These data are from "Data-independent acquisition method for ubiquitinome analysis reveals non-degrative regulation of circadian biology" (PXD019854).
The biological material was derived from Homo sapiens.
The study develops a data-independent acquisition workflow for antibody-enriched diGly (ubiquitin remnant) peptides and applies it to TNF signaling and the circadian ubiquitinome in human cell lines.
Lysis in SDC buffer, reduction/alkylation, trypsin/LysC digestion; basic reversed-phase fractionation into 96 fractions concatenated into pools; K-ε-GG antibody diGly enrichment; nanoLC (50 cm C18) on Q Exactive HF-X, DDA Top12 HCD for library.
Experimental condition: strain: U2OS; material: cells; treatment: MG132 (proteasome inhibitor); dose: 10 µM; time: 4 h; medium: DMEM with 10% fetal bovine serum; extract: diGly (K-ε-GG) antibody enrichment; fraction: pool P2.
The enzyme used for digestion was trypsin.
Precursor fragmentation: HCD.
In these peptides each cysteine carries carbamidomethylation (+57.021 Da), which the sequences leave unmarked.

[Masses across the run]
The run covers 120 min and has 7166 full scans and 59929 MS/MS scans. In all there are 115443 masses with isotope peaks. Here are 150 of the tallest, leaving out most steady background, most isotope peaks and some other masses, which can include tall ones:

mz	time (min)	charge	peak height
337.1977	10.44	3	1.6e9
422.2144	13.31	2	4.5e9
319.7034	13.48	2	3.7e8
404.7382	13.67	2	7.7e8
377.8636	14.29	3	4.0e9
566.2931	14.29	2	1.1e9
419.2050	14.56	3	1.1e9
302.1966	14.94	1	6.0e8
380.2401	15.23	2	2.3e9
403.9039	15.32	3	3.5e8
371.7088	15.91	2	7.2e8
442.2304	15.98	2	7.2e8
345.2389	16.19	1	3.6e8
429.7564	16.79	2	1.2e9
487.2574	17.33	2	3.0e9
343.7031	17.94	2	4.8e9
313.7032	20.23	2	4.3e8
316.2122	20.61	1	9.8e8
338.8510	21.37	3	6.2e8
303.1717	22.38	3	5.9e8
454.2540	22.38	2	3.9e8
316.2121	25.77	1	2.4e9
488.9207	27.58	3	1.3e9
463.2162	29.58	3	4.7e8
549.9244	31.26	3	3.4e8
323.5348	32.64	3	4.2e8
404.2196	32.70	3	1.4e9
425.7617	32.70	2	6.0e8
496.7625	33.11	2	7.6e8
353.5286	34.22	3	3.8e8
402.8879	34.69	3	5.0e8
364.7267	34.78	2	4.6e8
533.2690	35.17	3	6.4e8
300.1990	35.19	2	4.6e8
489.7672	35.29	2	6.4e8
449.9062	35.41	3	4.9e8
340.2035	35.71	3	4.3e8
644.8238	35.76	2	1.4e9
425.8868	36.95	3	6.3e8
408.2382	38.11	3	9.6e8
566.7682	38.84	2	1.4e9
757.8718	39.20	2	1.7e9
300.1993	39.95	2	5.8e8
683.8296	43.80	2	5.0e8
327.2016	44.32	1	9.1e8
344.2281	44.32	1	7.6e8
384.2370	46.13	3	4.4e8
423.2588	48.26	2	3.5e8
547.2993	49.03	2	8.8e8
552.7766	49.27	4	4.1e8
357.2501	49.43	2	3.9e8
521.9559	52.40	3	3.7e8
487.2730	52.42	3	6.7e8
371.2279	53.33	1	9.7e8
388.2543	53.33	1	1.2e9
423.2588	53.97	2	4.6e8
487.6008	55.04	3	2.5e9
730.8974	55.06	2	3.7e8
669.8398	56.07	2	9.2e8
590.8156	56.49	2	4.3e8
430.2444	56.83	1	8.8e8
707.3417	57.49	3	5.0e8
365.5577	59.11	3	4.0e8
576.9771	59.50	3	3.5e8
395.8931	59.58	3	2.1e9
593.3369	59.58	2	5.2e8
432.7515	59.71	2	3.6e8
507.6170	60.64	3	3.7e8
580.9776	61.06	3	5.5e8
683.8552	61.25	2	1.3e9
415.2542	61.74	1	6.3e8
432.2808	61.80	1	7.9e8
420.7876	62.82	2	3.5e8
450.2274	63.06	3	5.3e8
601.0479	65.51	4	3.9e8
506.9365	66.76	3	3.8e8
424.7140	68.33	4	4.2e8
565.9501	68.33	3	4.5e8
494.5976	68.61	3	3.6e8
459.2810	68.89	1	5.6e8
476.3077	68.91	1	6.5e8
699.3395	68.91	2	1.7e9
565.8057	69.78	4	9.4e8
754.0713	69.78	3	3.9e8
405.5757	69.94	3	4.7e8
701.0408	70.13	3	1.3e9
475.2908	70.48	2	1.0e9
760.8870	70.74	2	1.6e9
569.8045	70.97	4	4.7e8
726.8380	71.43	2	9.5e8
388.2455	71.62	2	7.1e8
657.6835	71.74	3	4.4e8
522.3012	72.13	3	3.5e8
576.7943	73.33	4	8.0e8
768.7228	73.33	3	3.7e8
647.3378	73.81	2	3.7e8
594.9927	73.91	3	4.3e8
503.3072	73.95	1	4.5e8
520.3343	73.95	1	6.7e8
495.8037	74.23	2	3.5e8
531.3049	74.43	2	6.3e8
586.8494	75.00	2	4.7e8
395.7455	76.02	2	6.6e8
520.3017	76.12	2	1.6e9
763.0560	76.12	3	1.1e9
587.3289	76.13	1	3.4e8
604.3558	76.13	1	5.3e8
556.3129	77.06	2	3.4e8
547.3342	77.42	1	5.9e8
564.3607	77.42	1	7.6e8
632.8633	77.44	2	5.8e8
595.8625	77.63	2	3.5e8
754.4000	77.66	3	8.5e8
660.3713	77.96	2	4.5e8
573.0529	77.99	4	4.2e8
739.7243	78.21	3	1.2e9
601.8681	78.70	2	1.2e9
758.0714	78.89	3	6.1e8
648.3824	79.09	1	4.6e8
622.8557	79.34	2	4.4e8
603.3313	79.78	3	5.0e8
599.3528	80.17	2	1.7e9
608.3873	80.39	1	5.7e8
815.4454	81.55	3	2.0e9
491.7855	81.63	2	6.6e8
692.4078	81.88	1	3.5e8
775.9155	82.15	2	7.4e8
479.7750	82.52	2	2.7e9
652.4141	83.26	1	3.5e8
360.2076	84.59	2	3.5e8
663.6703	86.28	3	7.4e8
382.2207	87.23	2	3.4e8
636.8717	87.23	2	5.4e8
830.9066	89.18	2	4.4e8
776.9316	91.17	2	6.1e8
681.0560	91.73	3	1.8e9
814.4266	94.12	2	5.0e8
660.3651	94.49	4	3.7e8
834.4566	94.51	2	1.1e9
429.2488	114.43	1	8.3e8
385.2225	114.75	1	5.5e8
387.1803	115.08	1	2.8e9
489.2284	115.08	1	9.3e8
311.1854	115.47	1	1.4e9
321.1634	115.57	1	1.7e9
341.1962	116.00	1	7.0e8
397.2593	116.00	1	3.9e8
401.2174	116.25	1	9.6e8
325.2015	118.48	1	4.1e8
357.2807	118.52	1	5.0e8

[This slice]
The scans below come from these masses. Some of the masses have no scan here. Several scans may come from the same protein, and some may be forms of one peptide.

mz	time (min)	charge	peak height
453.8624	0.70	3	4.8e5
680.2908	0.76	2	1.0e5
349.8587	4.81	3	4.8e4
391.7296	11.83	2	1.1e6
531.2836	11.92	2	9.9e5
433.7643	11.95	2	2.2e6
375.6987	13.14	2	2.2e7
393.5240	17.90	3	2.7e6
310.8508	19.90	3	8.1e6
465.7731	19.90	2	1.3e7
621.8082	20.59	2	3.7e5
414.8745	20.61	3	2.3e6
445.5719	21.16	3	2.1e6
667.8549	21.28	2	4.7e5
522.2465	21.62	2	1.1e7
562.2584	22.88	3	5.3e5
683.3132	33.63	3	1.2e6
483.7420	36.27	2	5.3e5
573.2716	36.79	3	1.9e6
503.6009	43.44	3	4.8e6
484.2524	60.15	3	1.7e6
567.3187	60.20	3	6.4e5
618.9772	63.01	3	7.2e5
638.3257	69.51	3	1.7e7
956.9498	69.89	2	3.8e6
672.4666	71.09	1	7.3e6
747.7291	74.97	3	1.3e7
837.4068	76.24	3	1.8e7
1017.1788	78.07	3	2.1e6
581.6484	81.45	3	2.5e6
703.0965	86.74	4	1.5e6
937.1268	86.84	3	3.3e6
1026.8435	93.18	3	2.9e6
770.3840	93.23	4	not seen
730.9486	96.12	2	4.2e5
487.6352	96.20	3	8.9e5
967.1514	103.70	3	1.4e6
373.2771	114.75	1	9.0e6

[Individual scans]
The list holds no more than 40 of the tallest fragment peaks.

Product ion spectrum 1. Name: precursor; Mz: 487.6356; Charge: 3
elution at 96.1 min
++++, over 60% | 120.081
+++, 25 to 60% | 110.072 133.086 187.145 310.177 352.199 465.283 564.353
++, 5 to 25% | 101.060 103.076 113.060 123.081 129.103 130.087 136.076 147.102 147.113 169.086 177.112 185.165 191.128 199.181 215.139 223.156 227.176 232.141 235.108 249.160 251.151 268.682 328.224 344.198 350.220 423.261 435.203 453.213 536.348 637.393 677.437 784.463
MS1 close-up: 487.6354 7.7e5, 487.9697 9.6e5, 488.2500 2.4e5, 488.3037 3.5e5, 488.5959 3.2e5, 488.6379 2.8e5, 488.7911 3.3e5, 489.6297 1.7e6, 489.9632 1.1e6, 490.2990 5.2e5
Fragment matches: y1 +K at 147.113 | y2 +Y at 310.177 | y3 +L at 423.261 | y4 +L at 536.348 | y5 +T at 637.393 | y6 +F at 784.463 | b2 +TL at 215.139 | b3 +H at 352.199 | b4 +I at 465.283 | b5 +V at 564.353 | b6 +L at 677.437 | y1-H2O at 129.103 | y1-NH3 at 130.087 | a2 at 187.145 | internal LL-CO at 199.181 | internal LH-CO at 223.156 | internal LL at 227.176 | internal LH at 251.151 | internal TLL at 328.224 | internal HIV at 350.220 | imm(H) at 110.072 | imm(F) at 120.081 | imm(Y) at 136.076
Sequences that fit: {"TLHIVLFTLLYK": "99%"}

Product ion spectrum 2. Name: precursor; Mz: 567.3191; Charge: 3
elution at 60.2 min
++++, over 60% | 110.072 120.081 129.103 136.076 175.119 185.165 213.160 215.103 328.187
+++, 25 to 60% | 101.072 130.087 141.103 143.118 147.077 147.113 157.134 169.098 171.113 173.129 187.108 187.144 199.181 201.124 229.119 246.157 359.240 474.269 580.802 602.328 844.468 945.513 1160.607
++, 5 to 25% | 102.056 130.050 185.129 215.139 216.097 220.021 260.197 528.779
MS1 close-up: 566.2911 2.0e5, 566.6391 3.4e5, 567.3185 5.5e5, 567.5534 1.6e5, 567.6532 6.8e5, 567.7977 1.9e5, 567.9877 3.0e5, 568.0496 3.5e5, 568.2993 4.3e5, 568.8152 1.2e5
Fragment matches: y1 +R at 175.119 | y2 +A at 246.157 | y3 +I at 359.240 | y4 +D at 474.269 | y5 +Q at 602.328 | y6 +K[GG] at 844.468 | y7 +T at 945.513 | y9 +SQ at 1160.607 | y9^2 at 580.802 | b2 +VD at 215.103 | b3 +L at 328.187 | y8-NH3^2 at 528.779 | a2 at 187.108 | imm(Q) at 101.072
Sequences that fit: {"VDLVLSQTK[GG]QDIAR": "99%"}

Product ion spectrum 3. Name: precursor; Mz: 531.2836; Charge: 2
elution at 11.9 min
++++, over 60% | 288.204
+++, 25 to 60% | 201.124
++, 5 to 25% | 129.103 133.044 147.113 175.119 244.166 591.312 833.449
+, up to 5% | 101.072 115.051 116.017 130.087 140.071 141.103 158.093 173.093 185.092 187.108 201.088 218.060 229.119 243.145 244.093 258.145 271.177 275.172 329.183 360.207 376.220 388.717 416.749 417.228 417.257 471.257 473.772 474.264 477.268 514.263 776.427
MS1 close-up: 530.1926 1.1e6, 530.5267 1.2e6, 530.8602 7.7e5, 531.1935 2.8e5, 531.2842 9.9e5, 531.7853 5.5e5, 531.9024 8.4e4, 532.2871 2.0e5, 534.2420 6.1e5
Fragment matches: y1 +K at 147.113 | y2 +Q at 275.172 | y3 +T at 376.220 | y4 +T at 477.268 | y5 +N at 591.312 | y6 +K[GG] at 833.449 | y6^2 at 417.228 | y7^2 +I at 473.772 | b2 +DI at 229.119 | b3 +K[GG] at 471.257 | y1-H2O at 129.103 | y1-NH3 at 130.087 | y2-NH3 at 258.145 | a2 at 201.124 | imm(Q) at 101.072
Sequences that fit: {"DIK[GG]NTTQK": "99%"}

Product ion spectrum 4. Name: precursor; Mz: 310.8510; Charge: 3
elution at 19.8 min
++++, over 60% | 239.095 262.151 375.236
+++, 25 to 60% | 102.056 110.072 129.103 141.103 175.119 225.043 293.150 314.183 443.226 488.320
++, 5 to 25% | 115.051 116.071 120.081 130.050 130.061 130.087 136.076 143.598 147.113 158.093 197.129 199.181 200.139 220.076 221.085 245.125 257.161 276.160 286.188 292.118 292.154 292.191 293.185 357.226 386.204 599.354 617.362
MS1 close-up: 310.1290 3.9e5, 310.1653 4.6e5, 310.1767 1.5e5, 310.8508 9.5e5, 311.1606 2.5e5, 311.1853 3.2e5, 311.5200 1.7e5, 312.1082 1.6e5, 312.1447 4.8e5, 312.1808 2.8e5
Fragment matches: y1 +R at 175.119 | y2 +S at 262.151 | y3 +L at 375.236 | y4 +L at 488.320 | y5 +E at 617.362 | b2 +K[GG]A at 314.183 | b3 +E at 443.226 | y1-NH3 at 158.093 | y2-NH3 at 245.125 | y3-H2O at 357.226 | y5-H2O at 599.354 | a2 at 286.188 | imm(E) at 102.056
Sequences that fit: {"K[GG]AELLSR": "99%"}

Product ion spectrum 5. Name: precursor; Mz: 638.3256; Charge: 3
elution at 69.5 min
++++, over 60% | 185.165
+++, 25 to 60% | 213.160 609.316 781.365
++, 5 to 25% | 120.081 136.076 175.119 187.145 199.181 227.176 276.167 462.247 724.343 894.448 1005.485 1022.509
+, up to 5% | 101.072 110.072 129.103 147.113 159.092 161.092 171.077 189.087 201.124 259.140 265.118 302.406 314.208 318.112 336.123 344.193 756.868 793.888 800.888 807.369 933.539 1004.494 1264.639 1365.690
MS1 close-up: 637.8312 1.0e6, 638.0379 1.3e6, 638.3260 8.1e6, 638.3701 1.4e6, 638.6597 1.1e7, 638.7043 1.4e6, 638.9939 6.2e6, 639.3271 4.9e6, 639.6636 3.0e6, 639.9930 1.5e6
Fragment matches: y1 +R at 175.119 | y2 +T at 276.167 | y3 +W at 462.247 | y4 +F at 609.316 | y5 +D at 724.343 | y6 +G at 781.365 | y7 +L at 894.448 | y8 +Q at 1022.509 | y9 +K[GG] at 1264.639 | y10 +T at 1365.690 | y11^2 +M[Oxidation] at 756.868 | b2 +LV at 213.160 | b3 +T at 314.208 | y2-NH3 at 259.140 | y8-H2O at 1004.494 | y8-NH3 at 1005.485 | a2 at 185.165 | internal TS-CO at 161.092 | internal TS-H2O at 171.077 | internal TS at 189.087 | internal VT at 201.124 | internal TSM[Oxidation]-H2O at 318.112 | internal TSM[Oxidation] at 336.123 | internal TK[GG] at 344.193 | imm(Q) at 101.072 | imm(F) at 120.081 | imm(W) at 159.092
Sequences that fit: {"LVTSM[Oxidation]TK[GG]QLGDFWTR": "99%"}

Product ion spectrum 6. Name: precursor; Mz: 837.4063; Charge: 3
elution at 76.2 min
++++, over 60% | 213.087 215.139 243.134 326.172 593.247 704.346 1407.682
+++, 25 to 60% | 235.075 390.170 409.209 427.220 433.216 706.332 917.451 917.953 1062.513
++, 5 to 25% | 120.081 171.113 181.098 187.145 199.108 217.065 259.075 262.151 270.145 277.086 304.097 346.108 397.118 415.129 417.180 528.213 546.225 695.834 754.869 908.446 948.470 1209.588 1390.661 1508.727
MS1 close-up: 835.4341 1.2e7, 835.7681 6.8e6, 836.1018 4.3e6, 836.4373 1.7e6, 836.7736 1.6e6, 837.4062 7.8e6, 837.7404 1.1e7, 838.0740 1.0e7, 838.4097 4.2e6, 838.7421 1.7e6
Fragment matches: y2 +SR at 262.151 | y4 +GN at 433.216 | y5 +C at 593.247 | y6 +L at 706.332 | y7 +K[GG] at 948.470 | y8 +N at 1062.513 | y9 +F at 1209.588 | y11 +PT at 1407.682 | y11^2 at 704.346 | y12 +T at 1508.727 | y12^2 at 754.869 | y15^2 +PDL at 917.451 | b2 +LE at 243.134 | b3 +M[Oxidation] at 390.170 | y11-NH3 at 1390.661 | y11-NH3^2 at 695.834 | y15-H2O^2 at 908.446 | b3-CH4SO at 326.172 | b5-H2O at 546.225 | a2 at 215.139 | internal TP-CO at 171.113 | internal TP-H2O at 181.098 | internal TP at 199.108 | internal PD at 213.087 | internal M[Oxidation]S-H2O at 217.065 | internal M[Oxidation]S at 235.075 | internal EM[Oxidation]-H2O at 259.075 | internal EM[Oxidation] at 277.086 | internal PDLT at 427.220 | imm(F) at 120.081 | y15^2 13C at 917.953
Sequences that fit: {"LEM[Oxidation]SSLPDLTPTFNK[GG]LCGNSR": "99%"}

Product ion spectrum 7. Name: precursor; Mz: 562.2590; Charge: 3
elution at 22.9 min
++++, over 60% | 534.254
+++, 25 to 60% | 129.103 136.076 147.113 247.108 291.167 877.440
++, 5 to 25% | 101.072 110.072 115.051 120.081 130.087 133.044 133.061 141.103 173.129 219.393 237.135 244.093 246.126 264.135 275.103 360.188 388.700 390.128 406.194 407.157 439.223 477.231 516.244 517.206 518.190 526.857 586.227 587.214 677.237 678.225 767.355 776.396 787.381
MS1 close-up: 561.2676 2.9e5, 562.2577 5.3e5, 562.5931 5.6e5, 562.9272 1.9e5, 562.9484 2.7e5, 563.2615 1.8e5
Fragment matches: y1 +K at 147.113 | y3 +GS at 291.167 | y4 +D at 406.194 | y5 +A at 477.231 | y6 +G at 534.254 | y7 +K[GG] at 776.396 | y7^2 at 388.700 | y8 +T at 877.440 | y8^2 at 439.223 | b3 +QYD at 407.157 | y1-H2O at 129.103 | y1-NH3 at 130.087 | y6-H2O at 516.244 | b2-NH3 at 275.103 | b3-NH3 at 390.128 | b4-H2O at 517.206 | b4-NH3 at 518.190 | b5-H2O at 677.237 | b5-NH3 at 678.225 | a1 at 101.072 | a2 at 264.135 | internal DQ at 244.093 | imm(C(cam)) at 133.044 | imm(Y) at 136.076
Sequences that fit: {"QYDQCLTK[GG]GADGSK": "99%"}

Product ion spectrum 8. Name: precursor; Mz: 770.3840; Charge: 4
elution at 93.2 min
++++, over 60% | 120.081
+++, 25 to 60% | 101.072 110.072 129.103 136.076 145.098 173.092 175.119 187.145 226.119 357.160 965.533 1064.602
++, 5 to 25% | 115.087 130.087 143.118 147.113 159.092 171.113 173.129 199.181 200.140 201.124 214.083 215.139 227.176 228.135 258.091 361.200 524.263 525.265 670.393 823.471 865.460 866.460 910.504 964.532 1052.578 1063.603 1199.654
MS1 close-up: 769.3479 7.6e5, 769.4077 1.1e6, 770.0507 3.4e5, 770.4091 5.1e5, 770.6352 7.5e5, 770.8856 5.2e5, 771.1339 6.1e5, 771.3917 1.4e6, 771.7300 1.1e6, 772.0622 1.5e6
Fragment matches: y1 +K at 147.113 | y7 at 823.471 | y8 +S at 910.504 | y10 +AA at 1052.578 | y11 +F at 1199.654 | b2 +TA at 173.092 | y1-H2O at 129.103 | y1-NH3 at 130.087 | a2 at 145.098 | internal PCV at 357.160 | imm(Q) at 101.072 | imm(H) at 110.072 | imm(F) at 120.081
Sequences that fit: {"TAGSVCLLM[Oxidation]QVSM[Oxidation]PCVLFAASPSELHLK": "60%", "something unlisted": "40%"}

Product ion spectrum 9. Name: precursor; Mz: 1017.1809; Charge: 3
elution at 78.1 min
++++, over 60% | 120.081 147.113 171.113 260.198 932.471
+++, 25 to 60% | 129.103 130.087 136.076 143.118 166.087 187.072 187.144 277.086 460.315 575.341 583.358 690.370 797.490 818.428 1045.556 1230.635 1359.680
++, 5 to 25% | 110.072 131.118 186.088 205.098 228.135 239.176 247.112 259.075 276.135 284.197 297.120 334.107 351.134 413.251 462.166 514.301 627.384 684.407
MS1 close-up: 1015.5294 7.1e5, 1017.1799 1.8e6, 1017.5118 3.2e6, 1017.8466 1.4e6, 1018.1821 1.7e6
Fragment matches: y1 +K at 147.113 | y2 +L at 260.198 | y3^2 +I at 187.144 | y4 +S at 460.315 | y5 +D at 575.341 | y6 +D at 690.370 | y7 +Q at 818.428 | y8 +N at 932.471 | y9 +L at 1045.556 | y11 +GQ at 1230.635 | y12 +E at 1359.680 | b2 +VA at 171.113 | b3 +L at 284.197 | b5 +GK[GG] at 583.358 | b6 +T at 684.407 | b7 +L at 797.490 | y1-H2O at 129.103 | y1-NH3 at 130.087 | a2 at 143.118 | internal GQ at 186.088 | internal GE at 187.072 | internal FG at 205.098 | internal LN at 228.135 | internal VM[Oxidation] at 247.112 | internal M[Oxidation]E-H2O at 259.075 | internal FGA at 276.135 | internal M[Oxidation]E at 277.086 | internal M[Oxidation]EG at 334.107 | internal LGK[GG] at 413.251 | internal M[Oxidation]EGQ at 462.166 | internal LGK[GG]T at 514.301 | imm(F) at 120.081
Sequences that fit: {"VALGK[GG]TLGEGEFGAVM[Oxidation]EGQLNQDDSILK": "99%"}

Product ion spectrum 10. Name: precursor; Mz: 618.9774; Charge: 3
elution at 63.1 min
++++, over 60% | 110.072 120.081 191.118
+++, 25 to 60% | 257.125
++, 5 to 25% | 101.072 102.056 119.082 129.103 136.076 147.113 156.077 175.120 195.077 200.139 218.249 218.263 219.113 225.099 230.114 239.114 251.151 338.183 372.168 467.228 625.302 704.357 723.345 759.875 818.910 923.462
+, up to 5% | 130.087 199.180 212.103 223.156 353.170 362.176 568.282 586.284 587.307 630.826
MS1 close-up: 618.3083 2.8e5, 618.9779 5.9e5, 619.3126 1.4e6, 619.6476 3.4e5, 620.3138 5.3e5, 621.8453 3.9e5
Fragment matches: y2 +HT at 257.125 | y5 +ESI at 586.284 | y6 +H at 723.345 | y6^2 at 362.176 | y8 +TV at 923.462 | y10^2 +HL at 587.307 | y11^2 +S at 630.826 | y12^2 +F at 704.357 | y14^2 +TQ at 818.910 | b2 +AF at 219.113 | y1-H2O at 102.056 | y2-H2O at 239.114 | y6-H2O^2 at 353.170 | y13-NH3^2 at 759.875 | a2 at 191.118 | internal TQ-H2O at 212.103 | internal HL-CO at 223.156 | internal SH at 225.099 | internal TQ at 230.114 | internal HL at 251.151 | internal SHL at 338.183 | internal FSH at 372.168 | internal TVHE at 467.228 | imm(Q) at 101.072 | imm(H) at 110.072 | imm(F) at 120.081
Sequences that fit: {"AFTQFSHLTVHESIHT": "99%"}

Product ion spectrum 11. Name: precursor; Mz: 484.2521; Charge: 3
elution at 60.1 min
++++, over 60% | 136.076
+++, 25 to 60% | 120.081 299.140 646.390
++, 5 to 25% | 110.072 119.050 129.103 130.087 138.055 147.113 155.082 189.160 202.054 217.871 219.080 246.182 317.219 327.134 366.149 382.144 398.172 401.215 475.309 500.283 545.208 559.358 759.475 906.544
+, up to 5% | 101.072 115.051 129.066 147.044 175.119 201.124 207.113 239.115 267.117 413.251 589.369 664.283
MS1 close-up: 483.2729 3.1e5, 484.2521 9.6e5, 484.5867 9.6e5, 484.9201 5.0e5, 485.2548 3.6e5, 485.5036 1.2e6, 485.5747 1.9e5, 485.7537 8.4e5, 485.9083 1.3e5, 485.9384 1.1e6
Fragment matches: y1 +K at 147.113 | y2 +V at 246.182 | y3 +A at 317.219 | y4 +K[GG] at 559.358 | y5 +S at 646.390 | y6 +L at 759.475 | y7 +F at 906.544 | b2 +YY at 327.134 | b3 +A at 398.172 | b4 +M[Oxidation] at 545.208 | y1-H2O at 129.103 | y1-NH3 at 130.087 | a2 at 299.140 | internal LS at 201.124 | internal AM[Oxidation] at 219.080 | internal AM[Oxidation]F at 366.149 | internal YAM[Oxidation] at 382.144 | internal SK[GG]A at 401.215 | internal K[GG]AV at 413.251 | internal SK[GG]AV at 500.283 | imm(F) at 120.081 | imm(Y) at 136.076
Sequences that fit: {"YYAM[Oxidation]FLSK[GG]AVK": "99%"}

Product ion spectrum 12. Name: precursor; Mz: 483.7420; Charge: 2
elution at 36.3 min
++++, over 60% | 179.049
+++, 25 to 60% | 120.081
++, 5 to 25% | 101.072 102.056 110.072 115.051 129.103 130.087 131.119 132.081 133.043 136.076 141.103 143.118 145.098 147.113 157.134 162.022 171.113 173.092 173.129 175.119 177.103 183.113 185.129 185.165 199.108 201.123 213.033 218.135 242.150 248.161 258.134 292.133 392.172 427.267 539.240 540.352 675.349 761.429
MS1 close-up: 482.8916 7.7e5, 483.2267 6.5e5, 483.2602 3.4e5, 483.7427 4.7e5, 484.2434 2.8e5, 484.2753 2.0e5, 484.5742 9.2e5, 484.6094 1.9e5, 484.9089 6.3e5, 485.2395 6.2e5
Fragment matches: y1 +C at 179.049 | y2 +I at 292.133 | b5 at 675.349 | internal K[GG]IA at 427.267 | internal K[GG]IAI at 540.352 | imm(C(cam)) at 133.043
Sequences that fit: {"TM[Oxidation]K[GG]IAIC": "30%", "something unlisted": "70%"}

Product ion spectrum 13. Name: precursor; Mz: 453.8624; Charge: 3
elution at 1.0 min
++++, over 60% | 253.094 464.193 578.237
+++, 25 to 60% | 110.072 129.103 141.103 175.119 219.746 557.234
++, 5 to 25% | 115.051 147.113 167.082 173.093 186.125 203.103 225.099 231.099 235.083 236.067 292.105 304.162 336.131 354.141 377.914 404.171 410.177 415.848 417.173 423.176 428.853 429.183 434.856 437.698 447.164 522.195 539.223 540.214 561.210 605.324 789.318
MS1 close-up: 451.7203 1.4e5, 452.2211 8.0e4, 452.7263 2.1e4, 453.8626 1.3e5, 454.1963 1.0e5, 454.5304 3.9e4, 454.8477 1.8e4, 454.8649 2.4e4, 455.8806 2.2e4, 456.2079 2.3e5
Fragment matches: y1 +R at 175.119 | y2 +E at 304.162 | y3 +C at 464.193 | y4 +N at 578.237 | b2 +DH at 253.094 | b3 +T at 354.141 | y3-NH3 at 447.164 | y4-NH3 at 561.210 | b2-H2O at 235.083 | b3-H2O at 336.131 | b5-H2O at 522.195 | a2 at 225.099 | internal TE-CO at 203.103 | internal TE at 231.099 | imm(H) at 110.072
Sequences that fit: {"DHTEGK[GG]NCER": "99%"}

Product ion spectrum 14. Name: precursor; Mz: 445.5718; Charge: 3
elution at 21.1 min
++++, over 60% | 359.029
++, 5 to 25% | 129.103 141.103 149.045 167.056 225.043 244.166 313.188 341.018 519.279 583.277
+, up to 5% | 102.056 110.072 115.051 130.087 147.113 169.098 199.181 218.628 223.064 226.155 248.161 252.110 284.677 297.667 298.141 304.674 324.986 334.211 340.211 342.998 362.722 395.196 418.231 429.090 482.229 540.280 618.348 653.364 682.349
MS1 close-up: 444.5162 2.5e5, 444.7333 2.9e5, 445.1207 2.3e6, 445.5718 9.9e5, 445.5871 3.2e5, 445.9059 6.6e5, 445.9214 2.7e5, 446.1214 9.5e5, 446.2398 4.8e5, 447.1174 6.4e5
Fragment matches: y1 +K at 147.113 | y2 +T at 248.161 | y3 +M[Oxidation] at 395.196 | y4 +S at 482.229 | y5 +T at 583.277 | y6 +V at 682.349 | b2 +PA at 169.098 | b3 +E at 298.141 | b4 +K[GG] at 540.280 | b5 +L at 653.364 | y1-H2O at 129.103 | y1-NH3 at 130.087 | y4-CH4SO at 418.231 | y5-CH4SO at 519.279 | y6-CH4SO at 618.348 | a2 at 141.103 | imm(E) at 102.056
Sequences that fit: {"PAEK[GG]LVTSM[Oxidation]TK": "99%"}

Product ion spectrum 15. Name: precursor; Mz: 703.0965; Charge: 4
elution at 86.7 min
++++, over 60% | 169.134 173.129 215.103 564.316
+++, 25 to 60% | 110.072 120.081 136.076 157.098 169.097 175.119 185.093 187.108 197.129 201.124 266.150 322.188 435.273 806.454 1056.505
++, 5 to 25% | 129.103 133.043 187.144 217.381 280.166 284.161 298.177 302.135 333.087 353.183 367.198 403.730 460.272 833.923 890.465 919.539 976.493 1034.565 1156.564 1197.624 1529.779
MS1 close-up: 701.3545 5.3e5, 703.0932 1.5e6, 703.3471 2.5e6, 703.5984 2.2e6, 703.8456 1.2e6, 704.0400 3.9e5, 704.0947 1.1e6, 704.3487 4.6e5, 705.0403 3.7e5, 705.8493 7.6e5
Fragment matches: y1 +R at 175.119 | y2 +F at 322.188 | y3 +L at 435.273 | y4 +E at 564.316 | y5 +K[GG] at 806.454 | y5^2 at 403.730 | y6 +L at 919.539 | y6^2 at 460.272 | y7 +D at 1034.565 | y8 +Y at 1197.624 | y11 +GQF at 1529.779 | y12^2 +H at 833.923 | y13^2 +I at 890.465 | y15^2 +GD at 976.493 | y16^2 +C at 1056.505 | y18^2 +TV at 1156.564 | b2 +VD at 215.103 | b3 +S at 302.135 | a2 at 187.108 | internal SP-CO at 157.098 | internal PV-CO at 169.134 | internal VT-CO at 173.129 | internal SP at 185.093 | internal PV at 197.129 | internal VT at 201.124 | internal SPV-H2O at 266.150 | internal PVT-H2O at 280.166 | internal SPV at 284.161 | internal PVT at 298.177 | internal CGD at 333.087 | imm(H) at 110.072 | imm(F) at 120.081 | imm(C(cam)) at 133.043 | imm(Y) at 136.076
Sequences that fit: {"VDSPVTVCGDIHGQFYDLK[GG]ELFR": "99%"}

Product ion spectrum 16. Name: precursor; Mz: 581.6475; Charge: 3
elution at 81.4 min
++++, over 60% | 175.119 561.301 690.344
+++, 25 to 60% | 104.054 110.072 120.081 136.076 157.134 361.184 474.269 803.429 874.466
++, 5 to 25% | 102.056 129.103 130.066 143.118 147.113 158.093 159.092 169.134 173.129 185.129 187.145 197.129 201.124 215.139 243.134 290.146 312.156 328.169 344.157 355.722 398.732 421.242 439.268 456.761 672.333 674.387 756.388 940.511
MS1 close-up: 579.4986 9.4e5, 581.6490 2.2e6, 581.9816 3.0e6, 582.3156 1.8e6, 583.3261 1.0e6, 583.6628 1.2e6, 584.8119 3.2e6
Fragment matches: y1 +R at 175.119 | y2 +D at 290.146 | y3 +A at 361.184 | y4 +L at 474.269 | y5 +S at 561.301 | y6 +E at 690.344 | y7 +I at 803.429 | y8 +A at 874.466 | b3 +MPV at 328.169 | b5 +K[GG]W at 756.388 | b7 +IA at 940.511 | y1-NH3 at 158.093 | y3-NH3 at 344.157 | y6-H2O at 672.333 | internal IA-CO at 157.134 | internal PV-CO at 169.134 | internal SL-CO at 173.129 | internal IA at 185.129 | internal PV at 197.129 | internal SL at 201.124 | internal IE-CO at 215.139 | internal IE at 243.134 | internal PVK[GG] at 439.268 | imm(E) at 102.056 | imm(M) at 104.054 | imm(W) at 159.092
Sequences that fit: {"MPVK[GG]WIAIESLADR": "99%"}

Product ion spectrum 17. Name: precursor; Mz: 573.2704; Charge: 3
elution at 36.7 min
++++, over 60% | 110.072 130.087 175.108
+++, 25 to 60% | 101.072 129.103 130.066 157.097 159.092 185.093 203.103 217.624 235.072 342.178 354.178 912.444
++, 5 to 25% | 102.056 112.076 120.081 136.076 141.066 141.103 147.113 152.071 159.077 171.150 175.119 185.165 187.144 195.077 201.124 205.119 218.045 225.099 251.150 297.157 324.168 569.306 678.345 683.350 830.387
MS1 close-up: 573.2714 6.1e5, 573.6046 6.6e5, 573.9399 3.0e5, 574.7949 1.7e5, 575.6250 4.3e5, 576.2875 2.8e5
Fragment matches: y2 +SV at 205.119 | y3 +H at 342.178 | y5 +NI at 569.306 | y6 +N at 683.350 | y7 +M[Oxidation] at 830.387 | b2 +TT at 203.103 | y3-H2O at 324.168 | b2-H2O at 185.093 | a2 at 175.108 | imm(Q) at 101.072 | imm(E) at 102.056 | imm(H) at 110.072 | imm(W) at 159.092
Sequences that fit: {"TTQK[GG]WEM[Oxidation]NNIHSV": "99%"}

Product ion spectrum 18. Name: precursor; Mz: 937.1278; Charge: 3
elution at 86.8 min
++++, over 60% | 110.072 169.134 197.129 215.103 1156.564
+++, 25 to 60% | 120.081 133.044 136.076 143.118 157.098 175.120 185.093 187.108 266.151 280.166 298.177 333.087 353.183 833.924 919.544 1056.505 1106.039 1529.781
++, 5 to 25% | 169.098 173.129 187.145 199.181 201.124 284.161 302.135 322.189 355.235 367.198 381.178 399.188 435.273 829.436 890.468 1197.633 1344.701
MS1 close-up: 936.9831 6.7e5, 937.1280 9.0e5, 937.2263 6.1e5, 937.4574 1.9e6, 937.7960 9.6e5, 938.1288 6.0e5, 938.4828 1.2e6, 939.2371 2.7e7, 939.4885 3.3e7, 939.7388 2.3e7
Same neutral mass as scan 15, in a different charge state and at about the same time. The peaks in common include that scan's y3, y6, y8, y11, y12^2, y13^2, y16^2 and y18^2.
Fragment matches: y1 +R at 175.120 | y2 +F at 322.189 | y3 +L at 435.273 | y6 +LK[GG]E at 919.544 | y8 +YD at 1197.633 | y9 +F at 1344.701 | y11 +GQ at 1529.781 | y12^2 +H at 833.924 | y13^2 +I at 890.468 | y16^2 +CGD at 1056.505 | y17^2 +V at 1106.039 | y18^2 +T at 1156.564 | b2 +VD at 215.103 | b3 +S at 302.135 | b4 +P at 399.188 | b4-H2O at 381.178 | a2 at 187.108 | internal SP-CO at 157.098 | internal PV-CO at 169.134 | internal VT-CO at 173.129 | internal SP at 185.093 | internal PV at 197.129 | internal VT at 201.124 | internal SPV-H2O at 266.151 | internal PVT-H2O at 280.166 | internal SPV at 284.161 | internal PVT at 298.177 | internal CGD at 333.087 | imm(H) at 110.072 | imm(F) at 120.081 | imm(C(cam)) at 133.044 | imm(Y) at 136.076
Sequences that fit: {"VDSPVTVCGDIHGQFYDLK[GG]ELFR": "99%"}

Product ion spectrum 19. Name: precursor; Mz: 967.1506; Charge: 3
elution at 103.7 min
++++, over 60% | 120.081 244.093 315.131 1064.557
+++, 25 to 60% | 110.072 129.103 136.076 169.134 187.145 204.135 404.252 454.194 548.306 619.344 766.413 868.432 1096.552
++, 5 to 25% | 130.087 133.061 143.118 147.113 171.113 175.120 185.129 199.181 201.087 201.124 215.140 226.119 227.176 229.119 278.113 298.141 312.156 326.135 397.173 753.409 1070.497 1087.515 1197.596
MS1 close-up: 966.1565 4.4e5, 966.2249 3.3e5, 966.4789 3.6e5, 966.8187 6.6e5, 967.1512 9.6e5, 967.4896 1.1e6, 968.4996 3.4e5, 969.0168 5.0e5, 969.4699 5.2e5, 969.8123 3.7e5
Fragment matches: y1 +K at 147.113 | y2 +G at 204.135 | y4 +SL at 404.252 | y6 +GS at 548.306 | y7 +A at 619.344 | y8 +F at 766.413 | y11 +GCL at 1096.552 | y12 +T at 1197.596 | b2 +DQ at 244.093 | b3 +A at 315.131 | b11 at 1087.515 | y1-H2O at 129.103 | y1-NH3 at 130.087 | b11-NH3 at 1070.497 | internal GI-CO at 143.118 | internal GI at 171.113 | internal IA at 185.129 | internal II-CO at 199.181 | internal AE at 201.087 | internal SL at 201.124 | internal II at 227.176 | imm(F) at 120.081
Sequences that fit: {"DQAFGNGNGIIIIAETSTGCLFAGSSLGK isolated at M+1": "90%"}

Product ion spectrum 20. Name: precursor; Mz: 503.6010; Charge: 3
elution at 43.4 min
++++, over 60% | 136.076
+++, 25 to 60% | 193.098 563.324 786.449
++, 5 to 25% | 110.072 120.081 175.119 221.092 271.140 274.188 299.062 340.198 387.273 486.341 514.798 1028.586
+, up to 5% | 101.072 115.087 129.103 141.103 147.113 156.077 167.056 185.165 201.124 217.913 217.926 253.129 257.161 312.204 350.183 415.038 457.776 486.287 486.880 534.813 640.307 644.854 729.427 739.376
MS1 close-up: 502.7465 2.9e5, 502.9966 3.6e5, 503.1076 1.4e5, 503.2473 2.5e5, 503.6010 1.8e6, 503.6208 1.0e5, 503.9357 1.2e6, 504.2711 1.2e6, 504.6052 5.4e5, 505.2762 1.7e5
Fragment matches: y1 +R at 175.119 | y2 +V at 274.188 | y3 +I at 387.273 | y4 +V at 486.341 | y7 +GGE at 729.427 | y8 +G at 786.449 | y9 +K[GG] at 1028.586 | y9^2 at 514.798 | y10^2 +P at 563.324 | y11^2 +Y at 644.854 | b2 +GY at 221.092 | y2-NH3 at 257.161 | a2 at 193.098 | internal PK[GG]-CO at 312.204 | internal PK[GG] at 340.198 | internal PK[GG]GGGE at 640.307 | imm(Y) at 136.076
Sequences that fit: {"GYYPK[GG]GGGEVIVR": "99%"}

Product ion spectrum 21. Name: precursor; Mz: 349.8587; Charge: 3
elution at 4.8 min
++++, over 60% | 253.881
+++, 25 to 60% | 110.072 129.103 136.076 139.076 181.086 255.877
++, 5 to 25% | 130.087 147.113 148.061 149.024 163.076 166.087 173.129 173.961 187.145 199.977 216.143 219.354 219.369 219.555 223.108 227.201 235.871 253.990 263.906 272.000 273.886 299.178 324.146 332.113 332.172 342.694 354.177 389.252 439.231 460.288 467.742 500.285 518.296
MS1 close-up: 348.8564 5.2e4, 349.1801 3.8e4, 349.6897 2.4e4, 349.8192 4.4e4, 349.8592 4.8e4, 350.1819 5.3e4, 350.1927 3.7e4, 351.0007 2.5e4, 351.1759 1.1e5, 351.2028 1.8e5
Fragment matches: y1 +K at 147.113 | y2 +K[GG] at 389.252 | y3 +A at 460.288 | y4^2 +H at 299.178 | y5^2 +S at 342.694 | y7^2 +YS at 467.742 | y1-H2O at 129.103 | y1-NH3 at 130.087 | imm(H) at 110.072 | imm(Y) at 136.076
Sequences that fit: {"IYSSHAK[GG]K": "99%"}

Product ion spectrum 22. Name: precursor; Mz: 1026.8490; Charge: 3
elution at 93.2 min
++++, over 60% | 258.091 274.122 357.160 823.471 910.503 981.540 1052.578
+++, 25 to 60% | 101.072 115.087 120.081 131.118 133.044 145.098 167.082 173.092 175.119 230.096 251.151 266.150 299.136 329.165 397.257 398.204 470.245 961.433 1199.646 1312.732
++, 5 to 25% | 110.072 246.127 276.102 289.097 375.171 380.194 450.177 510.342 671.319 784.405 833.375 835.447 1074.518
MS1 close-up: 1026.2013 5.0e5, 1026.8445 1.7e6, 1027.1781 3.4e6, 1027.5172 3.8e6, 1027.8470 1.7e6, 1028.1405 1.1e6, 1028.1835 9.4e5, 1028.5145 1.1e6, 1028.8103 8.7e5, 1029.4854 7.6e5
Fragment matches: y3 +HLK at 397.257 | y4 +L at 510.342 | y7 +PSE at 823.471 | y8 +S at 910.503 | y9 +A at 981.540 | y10 +A at 1052.578 | y11 +F at 1199.646 | y12 +L at 1312.732 | b2 +TA at 173.092 | b4-H2O at 299.136 | b5-H2O at 398.204 | b7-H2O at 671.319 | b8-H2O at 784.405 | a2 at 145.098 | internal PC-CO at 230.096 | internal CL-CO at 246.127 | internal LH at 251.151 | internal PC at 258.091 | internal CL at 274.122 | internal M[Oxidation]Q at 276.102 | internal PCV at 357.160 | internal M[Oxidation]QV at 375.171 | internal ELH at 380.194 | internal PCVL at 470.245 | imm(Q) at 101.072 | imm(H) at 110.072 | imm(F) at 120.081 | imm(C(cam)) at 133.044
Sequences that fit: {"TAGSVCLLM[Oxidation]QVSM[Oxidation]PCVLFAASPSELHLK": "90%"}

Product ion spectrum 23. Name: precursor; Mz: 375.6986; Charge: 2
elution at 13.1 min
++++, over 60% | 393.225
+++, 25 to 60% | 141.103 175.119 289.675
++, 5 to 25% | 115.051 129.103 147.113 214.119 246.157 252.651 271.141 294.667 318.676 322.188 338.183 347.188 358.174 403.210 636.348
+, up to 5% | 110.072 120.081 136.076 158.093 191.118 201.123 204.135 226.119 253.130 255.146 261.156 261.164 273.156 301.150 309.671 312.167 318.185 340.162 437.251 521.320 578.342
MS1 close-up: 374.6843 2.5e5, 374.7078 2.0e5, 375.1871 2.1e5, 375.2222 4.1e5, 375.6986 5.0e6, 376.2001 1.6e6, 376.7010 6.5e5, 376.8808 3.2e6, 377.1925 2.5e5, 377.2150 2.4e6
Fragment matches: y1 +R at 175.119 | y2 +A at 246.157 | y3 +F at 393.225 | y5 +KD at 636.348 | y5^2 at 318.676 | y6^2 +G at 347.188 | b2 +GG at 115.051 | b4 +KD at 358.174 | y1-NH3 at 158.093 | y5-H2O^2 at 309.671 | y6-H2O^2 at 338.183 | b3-NH3 at 226.119 | b4-H2O at 340.162 | internal GKD at 301.150 | imm(F) at 120.081
Sequences that fit: {"GGKDFAR": "30%", "GKGDFAR": "25%", "something unlisted": "45%"}
These differ by one swap of neighbours.

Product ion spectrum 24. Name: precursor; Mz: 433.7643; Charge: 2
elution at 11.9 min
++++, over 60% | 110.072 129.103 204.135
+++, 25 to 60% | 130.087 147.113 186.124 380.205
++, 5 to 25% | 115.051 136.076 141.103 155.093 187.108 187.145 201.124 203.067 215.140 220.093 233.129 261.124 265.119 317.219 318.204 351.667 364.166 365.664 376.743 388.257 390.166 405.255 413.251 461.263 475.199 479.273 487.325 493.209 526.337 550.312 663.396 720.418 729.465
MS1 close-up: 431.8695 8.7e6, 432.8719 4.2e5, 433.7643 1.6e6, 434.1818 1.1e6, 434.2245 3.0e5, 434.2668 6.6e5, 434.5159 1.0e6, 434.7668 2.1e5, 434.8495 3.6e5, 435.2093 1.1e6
Fragment matches: y1 +K at 147.113 | y2 +G at 204.135 | y3 +L at 317.219 | y4 +A at 388.257 | y5 +V at 487.325 | y6 +K[GG] at 729.465 | b2 +HK[GG] at 380.205 | b3 +V at 479.273 | b4 +A at 550.312 | b5 +L at 663.396 | b6 +G at 720.418 | y1-H2O at 129.103 | y1-NH3 at 130.087 | y2-H2O at 186.124 | y2-NH3 at 187.108 | b3-H2O at 461.263 | internal K[GG]VA at 413.251 | internal K[GG]VAL at 526.337 | imm(H) at 110.072
Sequences that fit: {"HK[GG]VALGK": "99%"}

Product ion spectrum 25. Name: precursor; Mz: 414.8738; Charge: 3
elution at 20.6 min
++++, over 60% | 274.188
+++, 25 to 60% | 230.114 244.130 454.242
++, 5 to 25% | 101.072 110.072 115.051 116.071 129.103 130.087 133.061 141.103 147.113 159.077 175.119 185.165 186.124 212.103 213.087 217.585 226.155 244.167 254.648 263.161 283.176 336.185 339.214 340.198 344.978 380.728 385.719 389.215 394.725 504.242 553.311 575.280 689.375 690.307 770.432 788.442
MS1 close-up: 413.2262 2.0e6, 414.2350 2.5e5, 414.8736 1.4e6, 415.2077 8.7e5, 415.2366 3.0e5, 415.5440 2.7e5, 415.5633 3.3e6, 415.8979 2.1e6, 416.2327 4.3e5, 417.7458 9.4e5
Fragment matches: y1 +R at 175.119 | y2 +V at 274.188 | y3 +D at 389.215 | y4 +D at 504.242 | y5 +A at 575.280 | y6 +D at 690.307 | b2 +K[GG]P at 340.198 | b3 +N at 454.242 | b4 +V at 553.311
Sequences that fit: {"K[GG]PNVDADDVR": "99%"}

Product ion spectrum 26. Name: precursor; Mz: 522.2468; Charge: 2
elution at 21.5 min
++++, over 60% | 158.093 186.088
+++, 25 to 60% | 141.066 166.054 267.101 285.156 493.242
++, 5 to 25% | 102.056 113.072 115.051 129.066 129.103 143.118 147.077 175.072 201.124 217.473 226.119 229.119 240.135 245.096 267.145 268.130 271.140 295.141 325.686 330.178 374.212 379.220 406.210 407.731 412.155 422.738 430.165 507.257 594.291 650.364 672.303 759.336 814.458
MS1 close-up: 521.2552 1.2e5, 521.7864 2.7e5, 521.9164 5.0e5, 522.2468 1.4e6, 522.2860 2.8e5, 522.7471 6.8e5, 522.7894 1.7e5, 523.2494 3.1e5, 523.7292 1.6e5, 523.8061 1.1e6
Fragment matches: y1 +M[Oxidation] at 166.054 | y2 +T at 267.101 | y3 +Y at 430.165 | y4 +K[GG] at 672.303 | y5 +S at 759.336 | b2 +NA at 186.088 | b3 +V at 285.156 | y1-CH4SO at 102.056 | y3-H2O at 412.155 | b3-H2O at 267.145 | b3-NH3 at 268.130 | a2 at 158.093 | internal SK[GG] at 330.178 | internal K[GG]Y at 406.210 | internal SK[GG]Y at 493.242 | internal K[GG]YT at 507.257 | internal SK[GG]YT at 594.291
Sequences that fit: {"NAVSK[GG]YTM[Oxidation]": "99%"}

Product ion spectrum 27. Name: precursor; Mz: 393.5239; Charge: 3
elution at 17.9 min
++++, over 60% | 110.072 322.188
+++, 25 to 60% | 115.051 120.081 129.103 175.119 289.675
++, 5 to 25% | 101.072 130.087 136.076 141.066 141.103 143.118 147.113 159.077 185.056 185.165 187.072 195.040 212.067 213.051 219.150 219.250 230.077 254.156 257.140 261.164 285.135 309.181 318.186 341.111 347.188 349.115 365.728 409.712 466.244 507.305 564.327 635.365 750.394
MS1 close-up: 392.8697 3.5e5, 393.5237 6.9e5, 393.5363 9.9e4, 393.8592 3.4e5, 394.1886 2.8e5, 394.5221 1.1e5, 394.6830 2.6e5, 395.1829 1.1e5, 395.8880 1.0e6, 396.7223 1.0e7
Fragment matches: y1 +R at 175.119 | y2 +F at 322.188 | y3 +K[GG] at 564.327 | y4 +A at 635.365 | y4^2 at 318.186 | y5 +D at 750.394 | b2 +DN at 230.077 | y7-H2O^2 at 466.244 | b2-H2O at 212.067 | b2-NH3 at 213.051 | b3-NH3 at 341.111 | imm(Q) at 101.072 | imm(F) at 120.081
Sequences that fit: {"DNQADAK[GG]FR": "99%"}

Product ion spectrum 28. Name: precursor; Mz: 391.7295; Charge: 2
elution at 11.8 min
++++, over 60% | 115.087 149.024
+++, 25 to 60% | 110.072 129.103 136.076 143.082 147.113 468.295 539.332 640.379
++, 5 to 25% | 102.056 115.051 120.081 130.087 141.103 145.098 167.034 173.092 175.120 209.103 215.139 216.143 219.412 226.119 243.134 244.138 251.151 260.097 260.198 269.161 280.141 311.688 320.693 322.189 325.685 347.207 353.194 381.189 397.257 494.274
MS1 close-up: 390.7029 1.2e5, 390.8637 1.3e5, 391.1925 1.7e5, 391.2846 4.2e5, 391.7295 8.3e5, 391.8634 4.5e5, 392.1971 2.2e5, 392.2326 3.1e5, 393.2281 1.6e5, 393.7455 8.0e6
Fragment matches: y1 +K at 147.113 | y2 +L at 260.198 | y3 +H at 397.257 | y4 +A at 468.295 | y5 +A at 539.332 | y6 +T at 640.379 | y6^2 at 320.693 | b2 +AA at 143.082 | y1-H2O at 129.103 | y1-NH3 at 130.087 | y6-H2O^2 at 311.688 | y7-H2O^2 at 347.207 | b3-H2O at 226.119 | a2 at 115.087 | internal AT-CO at 145.098 | internal AT at 173.092 | internal AH at 209.103 | internal HL at 251.151 | internal AAH at 280.141 | internal AHL at 322.189 | internal TAAH at 381.189 | imm(H) at 110.072
Sequences that fit: {"AATAAHLK": "99%"}

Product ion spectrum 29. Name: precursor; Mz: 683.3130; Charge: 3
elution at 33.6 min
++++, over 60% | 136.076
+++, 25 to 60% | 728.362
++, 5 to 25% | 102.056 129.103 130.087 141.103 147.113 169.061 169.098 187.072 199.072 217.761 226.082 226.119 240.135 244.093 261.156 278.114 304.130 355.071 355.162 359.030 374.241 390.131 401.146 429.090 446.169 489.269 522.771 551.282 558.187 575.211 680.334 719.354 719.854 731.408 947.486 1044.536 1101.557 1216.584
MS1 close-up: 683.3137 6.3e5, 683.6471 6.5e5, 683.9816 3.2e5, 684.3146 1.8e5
Fragment matches: y1 +K at 147.113 | y2 +N at 261.156 | y3 +L at 374.241 | y4 +D at 489.269 | y5 +K[GG] at 731.408 | y7 +SE at 947.486 | y8 +P at 1044.536 | y8^2 at 522.771 | y9 +G at 1101.557 | y9^2 at 551.282 | y10 +D at 1216.584 | y13^2 +PAA at 728.362 | b2 +EG at 187.072 | y1-H2O at 129.103 | y1-NH3 at 130.087 | y13-H2O^2 at 719.354 | b2-H2O at 169.061 | b4-H2O at 446.169 | b5-H2O at 575.211 | a1 at 102.056 | internal PA-CO at 141.103 | internal PA at 169.098 | internal NE-H2O at 226.082 | internal PAA at 240.135 | internal NE at 244.093 | internal YN at 278.114 | internal PAAD at 355.162 | imm(Y) at 136.076 | y13-H2O^2 13C at 719.854
Sequences that fit: {"EGYNEPAADGPSEK[GG]DLNK": "99%"}

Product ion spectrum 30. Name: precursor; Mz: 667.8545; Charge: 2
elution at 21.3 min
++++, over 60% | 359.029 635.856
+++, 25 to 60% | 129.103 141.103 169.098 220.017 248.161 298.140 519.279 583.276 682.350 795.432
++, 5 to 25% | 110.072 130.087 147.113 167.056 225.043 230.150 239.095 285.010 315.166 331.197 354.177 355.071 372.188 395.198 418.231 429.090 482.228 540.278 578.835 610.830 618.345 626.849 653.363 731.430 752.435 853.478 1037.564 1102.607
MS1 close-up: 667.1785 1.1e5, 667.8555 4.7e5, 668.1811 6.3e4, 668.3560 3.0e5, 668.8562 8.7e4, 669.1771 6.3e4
Same neutral mass as scan 14, in a different charge state and at about the same time. Shared peaks include scan 14's b4, b5, y1, y2, y3, y4, y5 and y6.
Fragment matches: y1 +K at 147.113 | y2 +T at 248.161 | y3 +M[Oxidation] at 395.198 | y4 +S at 482.228 | y5 +T at 583.276 | y6 +V at 682.350 | y7 +L at 795.432 | y8 +K[GG] at 1037.564 | b2 +PA at 169.098 | b3 +E at 298.140 | b4 +K[GG] at 540.278 | b5 +L at 653.363 | b6 +V at 752.435 | b7 +T at 853.478 | y1-H2O at 129.103 | y1-NH3 at 130.087 | y2-H2O at 230.150 | y3-CH4SO at 331.197 | y4-CH4SO at 418.231 | y5-CH4SO at 519.279 | y6-CH4SO at 618.345 | y7-CH4SO at 731.430 | y9-CH4SO at 1102.607 | a2 at 141.103 | precursor-CH4SO^2 at 635.856 | internal EK[GG]-H2O at 354.177 | internal EK[GG] at 372.188
Sequences that fit: {"PAEK[GG]LVTSM[Oxidation]TK": "99%"}

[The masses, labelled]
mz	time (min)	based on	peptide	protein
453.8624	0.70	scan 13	DHTEGK[GG]NCER	LAMB3
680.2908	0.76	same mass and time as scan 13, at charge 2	DHTEGK[GG]NCER	LAMB3
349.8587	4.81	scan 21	IYSSHAK[GG]K	TAF9B (or a close relative)
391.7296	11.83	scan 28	AATAAHLK	UBR3
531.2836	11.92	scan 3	DIK[GG]NTTQK	UBR3
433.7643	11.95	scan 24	HK[GG]VALGK	AXL
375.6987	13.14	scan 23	GGKDFAR (only a guess)	-
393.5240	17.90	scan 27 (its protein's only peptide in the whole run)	DNQADAK[GG]FR	KCTD8 (rests on one peptide)
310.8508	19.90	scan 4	K[GG]AELLSR	ANAPC7
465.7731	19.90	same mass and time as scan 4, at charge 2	K[GG]AELLSR	ANAPC7
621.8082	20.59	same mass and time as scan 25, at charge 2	K[GG]PNVDADDVR	TAF9B
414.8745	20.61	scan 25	K[GG]PNVDADDVR	TAF9B
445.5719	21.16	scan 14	PAEK[GG]LVTSM[Oxidation]TK	LAMB3
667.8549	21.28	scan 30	PAEK[GG]LVTSM[Oxidation]TK	LAMB3
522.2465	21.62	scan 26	NAVSK[GG]YTM[Oxidation]	ANAPC7
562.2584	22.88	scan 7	QYDQCLTK[GG]GADGSK	GALNT7
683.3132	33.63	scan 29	EGYNEPAADGPSEK[GG]DLNK	UBR3
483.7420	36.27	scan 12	TM[Oxidation]K[GG]IAIC (only a guess)	AXL, if the peptide is right
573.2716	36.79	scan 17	TTQK[GG]WEM[Oxidation]NNIHSV	GALNT7
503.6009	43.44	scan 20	GYYPK[GG]GGGEVIVR	RTCA
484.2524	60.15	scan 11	YYAM[Oxidation]FLSK[GG]AVK	UBR3
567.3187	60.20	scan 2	VDLVLSQTK[GG]QDIAR	LAMB3
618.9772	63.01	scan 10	AFTQFSHLTVHESIHT	ZNF195 (or a close relative)
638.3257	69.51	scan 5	LVTSM[Oxidation]TK[GG]QLGDFWTR	LAMB3
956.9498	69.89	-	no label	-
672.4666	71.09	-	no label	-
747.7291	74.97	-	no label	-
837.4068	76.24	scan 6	LEM[Oxidation]SSLPDLTPTFNK[GG]LCGNSR	LAMB3
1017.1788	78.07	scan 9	VALGK[GG]TLGEGEFGAVM[Oxidation]EGQLNQDDSILK	AXL
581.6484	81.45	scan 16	MPVK[GG]WIAIESLADR	AXL (or a close relative)
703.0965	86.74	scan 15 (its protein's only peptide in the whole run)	VDSPVTVCGDIHGQFYDLK[GG]ELFR	PPP4C (rests on one peptide)
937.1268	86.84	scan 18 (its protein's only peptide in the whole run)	VDSPVTVCGDIHGQFYDLK[GG]ELFR	PPP4C (rests on one peptide)
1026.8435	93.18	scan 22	TAGSVCLLM[Oxidation]QVSM[Oxidation]PCVLFAASPSELHLK	RTCA
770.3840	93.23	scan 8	TAGSVCLLM[Oxidation]QVSM[Oxidation]PCVLFAASPSELHLK (uncertain)	RTCA, if the peptide is right
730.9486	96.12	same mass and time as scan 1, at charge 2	TLHIVLFTLLYK	UBR3
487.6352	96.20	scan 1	TLHIVLFTLLYK	UBR3
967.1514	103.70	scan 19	DQAFGNGNGIIIIAETSTGCLFAGSSLGK isolated at M+1	RTCA
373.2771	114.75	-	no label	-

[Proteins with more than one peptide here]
- Scans 1, 3, 11, 28 and 29: 5 peptides of E3 ubiquitin-protein ligase UBR3 (UBR3, Q6ZT12). These scans cover residues 29-36, 223-240, 637-647, 924-935 and 1425-1432 of its 1888 residues.
- Scans 2, 5, 6, 13, 14 and 30: 5 peptides of Laminin subunit beta-3 (LAMB3, Q13751). These scans cover residues 348-357, 772-792, 945-958 and 1024-1042 of its 1172 residues.
- Scans 4 and 26: 2 peptides of Anaphase-promoting complex subunit 7 (ANAPC7, Q9UJX3). These scans cover residues 61-68 and 448-454 of its 565 residues.
- Scans 7 and 17: 2 peptides of N-acetylgalactosaminyltransferase 7 (GALNT7, Q86SF2). These scans cover residues 581-594 and 645-657 of its 657 residues.
- Scans 9, 16 and 24: 3 peptides of Tyrosine-protein kinase receptor UFO (AXL, P30530). These scans cover residues 534-563 and 711-724 of its 894 residues. 1 of the peptides could also come from a close relative. Scan 12 may belong here too.
- Scans 19, 20 and 22: 3 peptides of RNA 3'-terminal phosphate cyclase (RTCA, O00442). These scans cover residues 95-122, 159-171 and 237-265 of its 366 residues. Scan 8 may belong here too.
- Scans 21 and 25: 2 peptides of Transcription initiation factor TFIID subunit 9B (TAF9B, Q9HBM6). These scans cover residues 56-72 of its 251 residues. 1 of the peptides could also come from a close relative.